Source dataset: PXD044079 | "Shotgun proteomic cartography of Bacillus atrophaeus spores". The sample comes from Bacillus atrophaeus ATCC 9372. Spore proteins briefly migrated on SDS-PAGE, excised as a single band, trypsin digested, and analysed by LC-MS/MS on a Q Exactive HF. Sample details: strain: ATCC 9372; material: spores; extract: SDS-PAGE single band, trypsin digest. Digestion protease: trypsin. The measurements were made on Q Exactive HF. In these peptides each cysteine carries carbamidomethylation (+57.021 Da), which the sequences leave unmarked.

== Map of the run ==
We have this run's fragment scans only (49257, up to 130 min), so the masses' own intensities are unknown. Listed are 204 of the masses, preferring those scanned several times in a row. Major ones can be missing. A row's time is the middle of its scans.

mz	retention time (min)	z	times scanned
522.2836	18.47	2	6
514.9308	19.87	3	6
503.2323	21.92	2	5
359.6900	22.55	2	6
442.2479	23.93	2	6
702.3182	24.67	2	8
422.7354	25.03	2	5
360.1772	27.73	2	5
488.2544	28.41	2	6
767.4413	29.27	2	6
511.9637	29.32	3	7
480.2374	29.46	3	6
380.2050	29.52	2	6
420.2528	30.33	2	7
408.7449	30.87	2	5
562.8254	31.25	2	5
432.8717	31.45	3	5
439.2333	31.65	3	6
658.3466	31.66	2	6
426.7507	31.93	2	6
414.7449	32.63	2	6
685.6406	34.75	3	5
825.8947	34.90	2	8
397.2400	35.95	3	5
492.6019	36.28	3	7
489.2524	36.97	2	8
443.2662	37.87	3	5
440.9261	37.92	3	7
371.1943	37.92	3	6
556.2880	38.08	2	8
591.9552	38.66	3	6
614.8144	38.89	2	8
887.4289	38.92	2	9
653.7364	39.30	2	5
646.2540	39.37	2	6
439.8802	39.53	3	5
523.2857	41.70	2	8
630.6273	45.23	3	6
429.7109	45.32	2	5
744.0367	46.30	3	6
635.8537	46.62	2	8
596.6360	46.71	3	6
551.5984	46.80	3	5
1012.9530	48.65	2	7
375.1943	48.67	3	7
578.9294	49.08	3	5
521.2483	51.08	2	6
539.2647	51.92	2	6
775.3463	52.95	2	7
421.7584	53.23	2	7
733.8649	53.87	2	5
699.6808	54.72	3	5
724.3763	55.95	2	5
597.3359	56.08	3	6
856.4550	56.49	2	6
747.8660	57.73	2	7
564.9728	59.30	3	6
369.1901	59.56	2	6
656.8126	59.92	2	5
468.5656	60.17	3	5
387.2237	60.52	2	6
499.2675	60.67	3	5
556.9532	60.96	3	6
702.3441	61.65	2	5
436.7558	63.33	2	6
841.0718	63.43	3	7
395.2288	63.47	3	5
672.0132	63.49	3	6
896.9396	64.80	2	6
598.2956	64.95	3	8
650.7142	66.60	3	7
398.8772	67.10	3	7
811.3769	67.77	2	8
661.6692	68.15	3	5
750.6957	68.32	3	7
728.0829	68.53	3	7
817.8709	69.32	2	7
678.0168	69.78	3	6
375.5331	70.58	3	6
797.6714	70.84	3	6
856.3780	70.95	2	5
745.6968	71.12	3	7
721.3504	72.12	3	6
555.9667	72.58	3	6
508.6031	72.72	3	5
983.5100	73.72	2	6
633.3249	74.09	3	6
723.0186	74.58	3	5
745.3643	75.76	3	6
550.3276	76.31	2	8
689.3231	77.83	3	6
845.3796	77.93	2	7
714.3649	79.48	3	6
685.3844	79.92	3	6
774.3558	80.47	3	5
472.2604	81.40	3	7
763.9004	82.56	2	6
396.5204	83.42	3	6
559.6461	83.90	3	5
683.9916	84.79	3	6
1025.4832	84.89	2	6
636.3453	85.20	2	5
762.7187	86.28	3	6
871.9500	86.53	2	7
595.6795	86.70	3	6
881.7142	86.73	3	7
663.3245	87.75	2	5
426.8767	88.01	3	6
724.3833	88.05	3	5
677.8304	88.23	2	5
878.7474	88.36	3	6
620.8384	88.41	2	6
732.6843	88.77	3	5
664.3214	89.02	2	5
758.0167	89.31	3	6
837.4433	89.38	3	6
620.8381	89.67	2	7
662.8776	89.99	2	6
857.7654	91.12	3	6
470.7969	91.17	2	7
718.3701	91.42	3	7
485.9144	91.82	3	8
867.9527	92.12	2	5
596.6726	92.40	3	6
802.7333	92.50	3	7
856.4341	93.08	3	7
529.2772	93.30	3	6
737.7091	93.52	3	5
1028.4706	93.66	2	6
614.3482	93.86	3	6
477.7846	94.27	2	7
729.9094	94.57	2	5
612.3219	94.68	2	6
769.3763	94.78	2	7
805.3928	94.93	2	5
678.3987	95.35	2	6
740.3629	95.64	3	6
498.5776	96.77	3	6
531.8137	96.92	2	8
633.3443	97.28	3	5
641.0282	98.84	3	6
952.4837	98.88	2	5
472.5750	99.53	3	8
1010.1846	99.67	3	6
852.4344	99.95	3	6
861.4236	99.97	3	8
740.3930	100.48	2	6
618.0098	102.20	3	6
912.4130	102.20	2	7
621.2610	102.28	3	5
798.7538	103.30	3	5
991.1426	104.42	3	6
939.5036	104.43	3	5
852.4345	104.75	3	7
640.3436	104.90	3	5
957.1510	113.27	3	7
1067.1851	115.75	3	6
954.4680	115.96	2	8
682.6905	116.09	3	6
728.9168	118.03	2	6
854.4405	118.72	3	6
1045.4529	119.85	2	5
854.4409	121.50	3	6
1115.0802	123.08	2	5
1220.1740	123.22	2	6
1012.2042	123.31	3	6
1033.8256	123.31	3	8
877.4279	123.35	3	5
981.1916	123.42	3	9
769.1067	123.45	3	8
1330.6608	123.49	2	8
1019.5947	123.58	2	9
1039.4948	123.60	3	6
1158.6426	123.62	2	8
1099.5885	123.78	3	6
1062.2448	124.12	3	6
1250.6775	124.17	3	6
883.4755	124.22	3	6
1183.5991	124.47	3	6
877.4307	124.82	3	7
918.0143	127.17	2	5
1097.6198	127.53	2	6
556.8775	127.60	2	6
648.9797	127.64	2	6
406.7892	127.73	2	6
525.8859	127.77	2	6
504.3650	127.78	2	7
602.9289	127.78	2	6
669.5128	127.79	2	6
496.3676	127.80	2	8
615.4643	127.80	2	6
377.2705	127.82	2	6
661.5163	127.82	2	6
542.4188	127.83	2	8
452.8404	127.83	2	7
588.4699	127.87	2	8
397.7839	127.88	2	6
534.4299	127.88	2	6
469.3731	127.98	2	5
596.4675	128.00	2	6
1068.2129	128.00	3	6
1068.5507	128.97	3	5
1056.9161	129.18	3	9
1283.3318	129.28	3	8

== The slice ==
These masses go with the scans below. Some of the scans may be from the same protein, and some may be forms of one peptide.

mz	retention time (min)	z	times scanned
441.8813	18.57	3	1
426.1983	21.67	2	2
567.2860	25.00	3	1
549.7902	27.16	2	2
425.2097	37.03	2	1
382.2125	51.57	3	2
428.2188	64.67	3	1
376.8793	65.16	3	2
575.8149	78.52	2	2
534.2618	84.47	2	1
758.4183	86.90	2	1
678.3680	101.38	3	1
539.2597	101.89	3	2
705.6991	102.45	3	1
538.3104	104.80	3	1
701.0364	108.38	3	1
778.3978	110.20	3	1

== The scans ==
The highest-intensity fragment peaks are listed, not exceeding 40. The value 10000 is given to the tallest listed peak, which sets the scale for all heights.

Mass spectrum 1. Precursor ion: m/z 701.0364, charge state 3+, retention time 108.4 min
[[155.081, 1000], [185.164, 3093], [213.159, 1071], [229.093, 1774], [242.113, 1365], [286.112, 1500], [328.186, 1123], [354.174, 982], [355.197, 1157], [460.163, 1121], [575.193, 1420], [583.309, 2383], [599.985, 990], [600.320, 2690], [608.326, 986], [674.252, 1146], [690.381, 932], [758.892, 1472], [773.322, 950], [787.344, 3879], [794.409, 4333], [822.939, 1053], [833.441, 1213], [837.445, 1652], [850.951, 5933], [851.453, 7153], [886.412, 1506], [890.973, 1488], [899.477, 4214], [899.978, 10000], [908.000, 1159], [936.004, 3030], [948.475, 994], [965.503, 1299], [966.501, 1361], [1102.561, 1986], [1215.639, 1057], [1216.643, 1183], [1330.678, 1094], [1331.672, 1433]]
Peptide: NNGLIALGLREDDELMAVR isolated at M+2 (probable)
Source protein: DNA gyrase subunit A (gyrA, A0ABM5M3A3)
Annotated peaks: b2 (229.093); b3 (286.112); y13^2 (758.892); y14^2 (794.409); y15^2 (850.951); y15^2 13C (851.453); y17^2 (936.004)

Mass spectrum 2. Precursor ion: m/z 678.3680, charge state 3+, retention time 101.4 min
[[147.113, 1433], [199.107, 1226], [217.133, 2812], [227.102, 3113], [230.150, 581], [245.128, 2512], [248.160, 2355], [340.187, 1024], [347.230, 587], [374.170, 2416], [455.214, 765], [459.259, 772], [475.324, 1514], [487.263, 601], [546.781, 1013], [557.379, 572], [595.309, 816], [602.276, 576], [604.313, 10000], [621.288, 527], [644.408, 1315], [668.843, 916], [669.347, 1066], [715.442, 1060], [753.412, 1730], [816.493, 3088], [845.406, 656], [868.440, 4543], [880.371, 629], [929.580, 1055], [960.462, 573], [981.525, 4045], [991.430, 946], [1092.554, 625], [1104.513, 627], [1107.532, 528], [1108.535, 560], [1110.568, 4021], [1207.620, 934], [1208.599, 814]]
Peptide: ATKGEEDLM[Oxidation]IITASGVLIR (probable)
Source protein: DNA gyrase subunit A (gyrA, A0ABM5M3A3)
Annotated peaks: y5 (557.379); y6 (644.408); y7 (715.442); y8 (816.493); y9 (929.580); y18^2 (981.525); b9 (991.430); b10 (1104.513)

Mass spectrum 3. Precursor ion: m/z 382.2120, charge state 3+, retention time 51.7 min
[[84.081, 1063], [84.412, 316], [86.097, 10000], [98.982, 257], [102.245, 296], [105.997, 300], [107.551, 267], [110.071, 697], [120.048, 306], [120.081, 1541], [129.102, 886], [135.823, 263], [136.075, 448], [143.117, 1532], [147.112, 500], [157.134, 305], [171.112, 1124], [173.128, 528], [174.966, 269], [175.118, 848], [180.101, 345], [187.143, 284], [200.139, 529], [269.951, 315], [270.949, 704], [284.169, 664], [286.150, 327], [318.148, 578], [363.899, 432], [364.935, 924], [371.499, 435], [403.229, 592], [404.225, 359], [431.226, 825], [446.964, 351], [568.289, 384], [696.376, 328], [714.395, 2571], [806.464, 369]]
Peptide: IGIM[Oxidation]PGYIHK (probable)
Source protein: Succinate--CoA ligase [ADP-forming] subunit alpha (sucD, A0ABM5LWL2)
Annotated peaks: imm. K-NH3 (84.081); imm. L/I (86.097); imm. H (110.071); y1-H2O (129.102); imm. Y (136.075); a2 (143.117); y1 (147.112); b2 (171.112); y2 (284.169); int. GIM[Oxidation] (318.148); b4 (431.226); int. PGYIH (568.289); y6 (714.395)

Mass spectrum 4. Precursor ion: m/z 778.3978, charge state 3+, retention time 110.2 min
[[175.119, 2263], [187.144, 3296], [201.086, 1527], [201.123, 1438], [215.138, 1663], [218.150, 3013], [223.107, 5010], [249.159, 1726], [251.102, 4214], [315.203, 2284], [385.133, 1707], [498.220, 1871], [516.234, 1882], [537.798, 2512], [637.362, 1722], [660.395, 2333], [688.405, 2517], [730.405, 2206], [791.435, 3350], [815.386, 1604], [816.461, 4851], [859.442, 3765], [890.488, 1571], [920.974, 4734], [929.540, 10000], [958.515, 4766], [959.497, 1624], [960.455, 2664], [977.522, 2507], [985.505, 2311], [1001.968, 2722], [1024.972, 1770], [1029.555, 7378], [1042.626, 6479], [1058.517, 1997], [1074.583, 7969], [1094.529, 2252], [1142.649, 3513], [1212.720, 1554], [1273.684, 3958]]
Peptide: TLNACGIEVAETPSVMGETLIK (probable)
Source protein: Succinate--CoA ligase [ADP-forming] subunit alpha (sucD, A0ABM5LWL2)
Annotated peaks: y3^2 (187.144); b2 (215.138); y10^2 (537.798); y6 (660.395); y7 (791.435); y8 (890.488); y9 (977.522); y10 (1074.583)

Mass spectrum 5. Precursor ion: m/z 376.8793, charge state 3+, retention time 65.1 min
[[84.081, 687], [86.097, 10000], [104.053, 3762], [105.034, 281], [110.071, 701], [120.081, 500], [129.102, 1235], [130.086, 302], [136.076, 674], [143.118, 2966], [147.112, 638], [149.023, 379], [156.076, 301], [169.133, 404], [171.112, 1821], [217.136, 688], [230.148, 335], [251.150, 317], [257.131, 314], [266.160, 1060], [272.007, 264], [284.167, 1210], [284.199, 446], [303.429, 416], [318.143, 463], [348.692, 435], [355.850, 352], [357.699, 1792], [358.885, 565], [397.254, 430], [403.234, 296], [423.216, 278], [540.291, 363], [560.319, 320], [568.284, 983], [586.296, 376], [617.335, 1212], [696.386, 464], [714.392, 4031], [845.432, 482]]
Against scan 3, this peptide measures about 16.00 Da lighter. Recurring here: that scan's b2, y1, y2 and y6.
Peptide: IGIMPGYIHK (confident)
Source protein: Succinate--CoA ligase [ADP-forming] subunit alpha (sucD, A0ABM5LWL2)
Annotated peaks: imm. K-NH3 (84.081); imm. L/I (86.097); imm. M (104.053); imm. H (110.071); y1-H2O (129.102); y1-NH3 (130.086); imm. Y (136.076); a2 (143.118); y1 (147.112); b2 (171.112); int. IH (251.150); y2-H2O (266.160); y2 (284.167); b3 (284.199); int. PGY (318.143); y6^2 (357.699); y3 (397.254); y7^2 (423.216); y4 (560.319); int. PGYIH (568.284); y5 (617.335); y6 (714.392); y7 (845.432)

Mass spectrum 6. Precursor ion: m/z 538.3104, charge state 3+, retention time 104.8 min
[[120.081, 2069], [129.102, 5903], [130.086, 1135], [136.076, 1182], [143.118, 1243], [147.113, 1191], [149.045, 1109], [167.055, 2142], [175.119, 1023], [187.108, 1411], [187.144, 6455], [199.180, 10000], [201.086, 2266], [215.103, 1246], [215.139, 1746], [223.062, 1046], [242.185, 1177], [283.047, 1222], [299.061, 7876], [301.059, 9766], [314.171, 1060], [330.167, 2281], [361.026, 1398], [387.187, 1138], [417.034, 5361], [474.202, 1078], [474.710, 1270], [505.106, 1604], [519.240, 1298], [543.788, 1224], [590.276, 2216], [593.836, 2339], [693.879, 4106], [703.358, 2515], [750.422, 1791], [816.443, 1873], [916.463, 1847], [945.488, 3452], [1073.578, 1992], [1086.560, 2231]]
Peptide: LIAELKEILANEEK (confident)
Source protein: DNA gyrase subunit A (gyrA, A0ABM5M3A3)
Annotated peaks: y1-H2O (129.102); y1-NH3 (130.086); y1 (147.113); a2 (199.180); int. IAE (314.171); y3-H2O (387.187); y4 (519.240); y5 (590.276); y10^2 (593.836); y12^2 (693.879); y6 (703.358); y13^2 (750.422); y7 (816.443); y8 (945.488); y9 (1073.578)

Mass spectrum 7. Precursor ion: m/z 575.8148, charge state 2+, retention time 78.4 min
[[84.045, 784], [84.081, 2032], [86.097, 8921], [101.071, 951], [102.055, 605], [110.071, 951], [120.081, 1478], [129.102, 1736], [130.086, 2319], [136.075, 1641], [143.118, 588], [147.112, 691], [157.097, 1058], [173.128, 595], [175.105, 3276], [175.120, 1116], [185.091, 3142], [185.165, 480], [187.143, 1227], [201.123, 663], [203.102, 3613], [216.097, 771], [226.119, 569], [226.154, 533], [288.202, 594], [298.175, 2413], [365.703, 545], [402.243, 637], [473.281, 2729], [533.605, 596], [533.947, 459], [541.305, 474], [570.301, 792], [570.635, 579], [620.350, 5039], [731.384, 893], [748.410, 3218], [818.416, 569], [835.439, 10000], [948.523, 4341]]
Peptide: TTLSQFANIR (confident)
Source protein: DNA gyrase subunit A (gyrA, A0ABM5M3A3)
Annotated peaks: imm. Q-NH3 (84.045); imm. L/I (86.097); imm. Q (101.071); imm. F (120.081); int. LS-CO (173.128); a2 (175.105); y1 (175.120); b2-H2O (185.091); int. LS (201.123); b2 (203.102); int. SQ (216.097); y2 (288.202); b3-H2O (298.175); y3 (402.243); y4 (473.281); y5 (620.350); y6 (748.410); y7-NH3 (818.416); y7 (835.439); y8 (948.523)

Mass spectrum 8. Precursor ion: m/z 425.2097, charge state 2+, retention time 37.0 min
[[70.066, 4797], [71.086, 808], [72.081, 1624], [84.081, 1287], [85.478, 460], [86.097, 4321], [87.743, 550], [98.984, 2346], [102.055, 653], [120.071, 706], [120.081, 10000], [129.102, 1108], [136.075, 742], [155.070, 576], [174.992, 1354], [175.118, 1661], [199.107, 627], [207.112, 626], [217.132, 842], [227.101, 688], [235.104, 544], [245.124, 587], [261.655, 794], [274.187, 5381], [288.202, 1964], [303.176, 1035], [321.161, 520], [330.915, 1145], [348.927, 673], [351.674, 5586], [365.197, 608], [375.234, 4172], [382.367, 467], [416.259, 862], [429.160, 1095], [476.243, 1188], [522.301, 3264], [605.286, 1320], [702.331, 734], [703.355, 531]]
Peptide: FPESDVR (confident)
Source protein: DNA gyrase subunit A (gyrA, A0ABM5M3A3)
Annotated peaks: imm. P (70.066); imm. V (72.081); imm. E (102.055); imm. F (120.081); y1 (175.118); int. PE-CO (199.107); a2 (217.132); int. PE (227.101); b2 (245.124); y2 (274.187); y6^2 (351.674); int. PESD (429.160); y4 (476.243); y5 (605.286); y6 (702.331)

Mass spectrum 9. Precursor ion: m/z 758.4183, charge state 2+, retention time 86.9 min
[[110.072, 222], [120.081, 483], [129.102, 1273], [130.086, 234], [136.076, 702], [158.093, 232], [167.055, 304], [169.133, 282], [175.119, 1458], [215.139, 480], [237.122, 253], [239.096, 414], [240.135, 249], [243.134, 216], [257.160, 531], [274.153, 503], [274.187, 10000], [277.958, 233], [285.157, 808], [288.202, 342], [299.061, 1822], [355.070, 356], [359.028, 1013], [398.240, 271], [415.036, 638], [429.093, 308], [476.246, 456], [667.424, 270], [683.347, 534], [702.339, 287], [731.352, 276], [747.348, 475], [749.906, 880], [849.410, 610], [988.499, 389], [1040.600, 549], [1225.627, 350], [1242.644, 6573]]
Compared with scan 8, the neutral mass is about 666.42 Da heavier. Recurring here: scan 8's y1, y2, y4 and y6.
Peptide: NGLLIRFPESDVR (confident)
Source protein: DNA gyrase subunit A (gyrA, A0ABM5M3A3)
Annotated peaks: imm. F (120.081); y1-NH3 (158.093); y1 (175.119); a3 (257.160); y2 (274.187); b3 (285.157); b4 (398.240); y4 (476.246); b6 (667.424); y6 (702.339); parent-NH3^2 (749.906); y7 (849.410); b9 (1040.600); b11-NH3 (1225.627); b11 (1242.644)

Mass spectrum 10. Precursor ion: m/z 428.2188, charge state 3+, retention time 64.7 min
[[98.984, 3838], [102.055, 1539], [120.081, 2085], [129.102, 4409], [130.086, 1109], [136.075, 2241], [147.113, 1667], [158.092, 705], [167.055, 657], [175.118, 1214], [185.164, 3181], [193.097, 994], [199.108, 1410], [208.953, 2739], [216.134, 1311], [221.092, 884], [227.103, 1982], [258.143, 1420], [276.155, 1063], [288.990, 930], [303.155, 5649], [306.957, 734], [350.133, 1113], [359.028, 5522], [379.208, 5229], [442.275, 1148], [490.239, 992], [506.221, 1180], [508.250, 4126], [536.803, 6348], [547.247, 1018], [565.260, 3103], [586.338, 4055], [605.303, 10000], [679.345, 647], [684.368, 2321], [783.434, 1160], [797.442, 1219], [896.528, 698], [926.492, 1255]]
Peptide: SKGYEIPEFGR (confident)
Source protein: DNA gyrase subunit A (gyrA, A0ABM5M3A3)
Annotated peaks: imm. E (102.055); imm. F (120.081); imm. Y (136.075); y1-NH3 (158.092); y1 (175.118); int. GY-CO (193.097); b2-NH3 (199.108); b2 (216.134); int. GY (221.092); int. PE (227.103); y5^2 (303.155); int. GYE (350.133); y3 (379.208); y4-H2O (490.239); y4 (508.250); b5-H2O (547.247); b5 (565.260); y5 (605.303)

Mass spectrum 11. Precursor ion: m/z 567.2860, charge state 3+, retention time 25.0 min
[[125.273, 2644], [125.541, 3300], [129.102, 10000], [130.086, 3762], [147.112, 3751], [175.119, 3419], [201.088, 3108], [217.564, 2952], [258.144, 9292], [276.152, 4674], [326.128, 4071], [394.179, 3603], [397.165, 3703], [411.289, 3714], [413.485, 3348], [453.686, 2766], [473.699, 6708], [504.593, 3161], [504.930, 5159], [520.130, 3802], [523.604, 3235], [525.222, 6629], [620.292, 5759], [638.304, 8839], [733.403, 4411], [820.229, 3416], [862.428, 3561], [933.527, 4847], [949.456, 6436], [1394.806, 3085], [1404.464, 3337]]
Peptide: MGHAGAIISGGKGTADEK (confident)
Source protein: Succinate--CoA ligase [ADP-forming] subunit alpha (sucD, A0ABM5LWL2)
Annotated peaks: y1-H2O (129.102); y1-NH3 (130.086); y1 (147.112); y2-H2O (258.144); y2 (276.152); b3 (326.128); b4 (397.165); y17^3 (523.604); b6 (525.222); y6 (620.292); b7 (638.304); y9 (862.428); y10 (949.456)

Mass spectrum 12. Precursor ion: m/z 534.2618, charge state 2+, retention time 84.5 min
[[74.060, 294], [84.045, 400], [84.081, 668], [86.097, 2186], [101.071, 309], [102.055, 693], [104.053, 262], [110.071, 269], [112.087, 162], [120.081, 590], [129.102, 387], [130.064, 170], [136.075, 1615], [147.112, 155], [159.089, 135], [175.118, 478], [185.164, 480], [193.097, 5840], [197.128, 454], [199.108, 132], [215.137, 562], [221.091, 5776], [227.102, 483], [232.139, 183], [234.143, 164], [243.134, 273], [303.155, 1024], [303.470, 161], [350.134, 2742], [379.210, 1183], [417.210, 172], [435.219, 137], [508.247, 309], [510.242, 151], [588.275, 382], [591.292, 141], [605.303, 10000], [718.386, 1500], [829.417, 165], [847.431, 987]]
Relative to scan 10, this peptide measures about 215.13 Da lighter. Shared peaks include that scan's y1, y3, y4, y5 and y5^2. Shifted by that mass: that scan's b5 to 350.134 (b3 here).
Peptide: GYEIPEFGR (confident)
Source protein: DNA gyrase subunit A (gyrA, A0ABM5M3A3)
Annotated peaks: imm. E-H2O (84.045); imm. L/I (86.097); imm. E (102.055); imm. R-NH3 (112.087); imm. F (120.081); imm. Y (136.075); y1 (175.118); a2 (193.097); int. PE-CO (199.108); int. EI-CO (215.137); b2 (221.091); int. PE (227.102); y2 (232.139); int. EI (243.134); y5^2 (303.155); b3 (350.134); y3 (379.210); y4 (508.247); y5-NH3 (588.275); y5 (605.303); y6 (718.386); y7-H2O (829.417); y7 (847.431)

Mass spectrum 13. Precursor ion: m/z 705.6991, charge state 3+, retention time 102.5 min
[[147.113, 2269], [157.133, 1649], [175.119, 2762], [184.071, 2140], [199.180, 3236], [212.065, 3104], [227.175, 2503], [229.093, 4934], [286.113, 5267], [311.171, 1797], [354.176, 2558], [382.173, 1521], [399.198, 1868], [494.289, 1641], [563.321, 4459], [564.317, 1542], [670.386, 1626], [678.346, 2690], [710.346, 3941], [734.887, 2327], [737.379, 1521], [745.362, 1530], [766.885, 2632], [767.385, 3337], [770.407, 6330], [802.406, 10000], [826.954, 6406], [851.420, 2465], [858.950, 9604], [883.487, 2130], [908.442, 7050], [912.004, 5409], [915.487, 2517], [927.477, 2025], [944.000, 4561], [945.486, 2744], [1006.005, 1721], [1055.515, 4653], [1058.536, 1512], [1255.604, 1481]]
Peptide: NNGLIALGLREDDELM[Oxidation]AVR (probable)
Source protein: DNA gyrase subunit A (gyrA, A0ABM5M3A3)
Annotated peaks: y1 (175.119); b2-NH3 (212.065); b2 (229.093); b3 (286.113); b4-NH3 (382.173); b4 (399.198); y6-CH4SO (670.386); y12-CH4SO^2 (678.346); y12^2 (710.346); y13-CH4SO^2 (734.887); y13^2 (766.885); y13^2 13C (767.385); y14-CH4SO^2 (770.407); y14^2 (802.406); y15-CH4SO^2 (826.954); y15^2 (858.950); y16-CH4SO^2 (883.487); y17-CH4SO^2 (912.004); y16^2 (915.487); y17^2 (944.000)

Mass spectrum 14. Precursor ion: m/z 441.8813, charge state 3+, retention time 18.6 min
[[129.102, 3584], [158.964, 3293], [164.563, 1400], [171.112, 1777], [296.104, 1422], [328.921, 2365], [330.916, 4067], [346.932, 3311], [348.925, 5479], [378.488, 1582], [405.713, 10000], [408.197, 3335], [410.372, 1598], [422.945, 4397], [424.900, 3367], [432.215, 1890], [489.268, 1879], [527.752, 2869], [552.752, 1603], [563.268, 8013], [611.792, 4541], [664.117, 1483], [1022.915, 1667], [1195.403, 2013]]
Peptide: TPAEDYRTQSR (probable)
Source protein: DNA gyrase subunit A (gyrA, A0ABM5M3A3)
Annotated peaks: a2 (171.112); y6^2 (405.713); y10^3 (408.197); y8^2 (527.752); y9^2 (563.268); y10^2 (611.792)

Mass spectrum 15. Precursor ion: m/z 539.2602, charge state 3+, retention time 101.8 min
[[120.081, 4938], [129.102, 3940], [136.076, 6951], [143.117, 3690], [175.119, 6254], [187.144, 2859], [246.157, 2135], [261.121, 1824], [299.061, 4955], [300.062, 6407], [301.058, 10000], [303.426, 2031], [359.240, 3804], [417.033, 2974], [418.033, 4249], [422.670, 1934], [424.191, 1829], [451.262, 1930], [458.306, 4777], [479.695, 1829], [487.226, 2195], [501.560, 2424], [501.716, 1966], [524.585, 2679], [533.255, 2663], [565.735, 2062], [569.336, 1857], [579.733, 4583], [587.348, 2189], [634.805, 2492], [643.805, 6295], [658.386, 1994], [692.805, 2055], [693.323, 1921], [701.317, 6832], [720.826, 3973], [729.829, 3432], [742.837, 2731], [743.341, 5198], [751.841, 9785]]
Peptide: no confident match

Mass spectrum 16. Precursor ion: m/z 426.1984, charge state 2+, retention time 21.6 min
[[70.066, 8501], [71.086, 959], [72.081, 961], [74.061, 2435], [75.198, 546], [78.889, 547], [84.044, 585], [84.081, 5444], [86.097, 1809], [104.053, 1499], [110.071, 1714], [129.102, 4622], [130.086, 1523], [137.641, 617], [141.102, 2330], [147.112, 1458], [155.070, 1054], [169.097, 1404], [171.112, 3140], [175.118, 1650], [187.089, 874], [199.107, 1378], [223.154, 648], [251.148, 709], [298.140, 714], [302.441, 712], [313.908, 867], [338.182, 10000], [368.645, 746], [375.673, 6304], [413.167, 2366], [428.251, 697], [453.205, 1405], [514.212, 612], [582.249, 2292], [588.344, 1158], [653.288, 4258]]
Peptide: TPAEDYR (confident)
Source protein: DNA gyrase subunit A (gyrA, A0ABM5M3A3)
Annotated peaks: imm. P (70.066); a1 (74.061); imm. E-H2O (84.044); int. PA-CO (141.102); int. PA (169.097); a2 (171.112); y1 (175.118); b2 (199.107); int. PAE (298.140); y2 (338.182); y6^2 (375.673); int. PAED (413.167); y3 (453.205); b5 (514.212); y4 (582.249); y5 (653.288)

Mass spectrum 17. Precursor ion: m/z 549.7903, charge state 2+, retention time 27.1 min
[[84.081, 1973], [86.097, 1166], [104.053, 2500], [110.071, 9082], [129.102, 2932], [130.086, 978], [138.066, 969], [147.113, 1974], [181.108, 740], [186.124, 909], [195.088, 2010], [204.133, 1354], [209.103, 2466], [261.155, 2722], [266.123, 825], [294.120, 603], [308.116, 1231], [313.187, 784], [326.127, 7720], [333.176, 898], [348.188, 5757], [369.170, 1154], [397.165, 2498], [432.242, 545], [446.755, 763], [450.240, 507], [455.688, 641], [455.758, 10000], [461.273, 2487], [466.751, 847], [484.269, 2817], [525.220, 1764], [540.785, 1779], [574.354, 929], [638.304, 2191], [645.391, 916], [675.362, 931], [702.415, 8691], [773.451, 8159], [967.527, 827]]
Compared with scan 11, this peptide measures about 601.27 Da lighter. Shared peaks include scan 11's b3, b4, b6, b7 and y1. Shifted by that mass: that scan's y9 to 261.155 (y3 here), y10 to 348.188 (y4 here).
Peptide: MGHAGAIISGGK (confident)
Source protein: Succinate--CoA ligase [ADP-forming] subunit alpha (sucD, A0ABM5LWL2)
Annotated peaks: imm. K-NH3 (84.081); imm. L/I (86.097); imm. M (104.053); imm. H (110.071); y1-H2O (129.102); y1-NH3 (130.086); y1 (147.113); int. HA-CO (181.108); y2-H2O (186.124); int. GH (195.088); y2 (204.133); int. HA (209.103); y3 (261.155); int. GHA (266.123); b3-H2O (308.116); int. AGAI (313.187); b3 (326.127); y4 (348.188); a4 (369.170); b4 (397.165); y10-H2O^2 (446.755); y10^2 (455.758); y5 (461.273); y11^2 (484.269); b6 (525.220); parent-H2O^2 (540.785); y6 (574.354); b7 (638.304); y7 (645.391); y8 (702.415); y9 (773.451); y11 (967.527)

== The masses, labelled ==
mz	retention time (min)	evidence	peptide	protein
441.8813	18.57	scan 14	TPAEDYRTQSR	gyrA
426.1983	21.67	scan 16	TPAEDYR	gyrA
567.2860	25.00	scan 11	MGHAGAIISGGKGTADEK	sucD
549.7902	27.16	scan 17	MGHAGAIISGGK	sucD
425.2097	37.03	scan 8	FPESDVR	gyrA
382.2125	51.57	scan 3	IGIM[Oxidation]PGYIHK	sucD
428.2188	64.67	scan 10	SKGYEIPEFGR	gyrA
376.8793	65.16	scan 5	IGIMPGYIHK	sucD
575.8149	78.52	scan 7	TTLSQFANIR	gyrA
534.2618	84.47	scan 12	GYEIPEFGR	gyrA
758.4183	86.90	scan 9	NGLLIRFPESDVR	gyrA
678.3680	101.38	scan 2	ATKGEEDLM[Oxidation]IITASGVLIR	gyrA
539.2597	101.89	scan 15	unknown	-
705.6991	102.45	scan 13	NNGLIALGLREDDELM[Oxidation]AVR	gyrA
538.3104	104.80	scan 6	LIAELKEILANEEK	gyrA
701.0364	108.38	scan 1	NNGLIALGLREDDELMAVR isolated at M+2	gyrA
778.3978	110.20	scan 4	TLNACGIEVAETPSVMGETLIK	sucD

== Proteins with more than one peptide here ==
- Scans 1, 2, 6, 7, 8, 9, 10, 12, 13, 14 and 16: 10 peptides of DNA gyrase subunit A (gyrA, A0ABM5M3A3). These scans cover residues 450-463, 569-579, 625-653, 667-679, 723-733 and 755-773 of its 821 residues.
- Scans 3, 4, 5, 11 and 17: 4 peptides of Succinate--CoA ligase [ADP-forming] subunit alpha (sucD, A0ABM5LWL2). These scans cover residues 135-144, 245-262 and 265-286 of its 300 residues.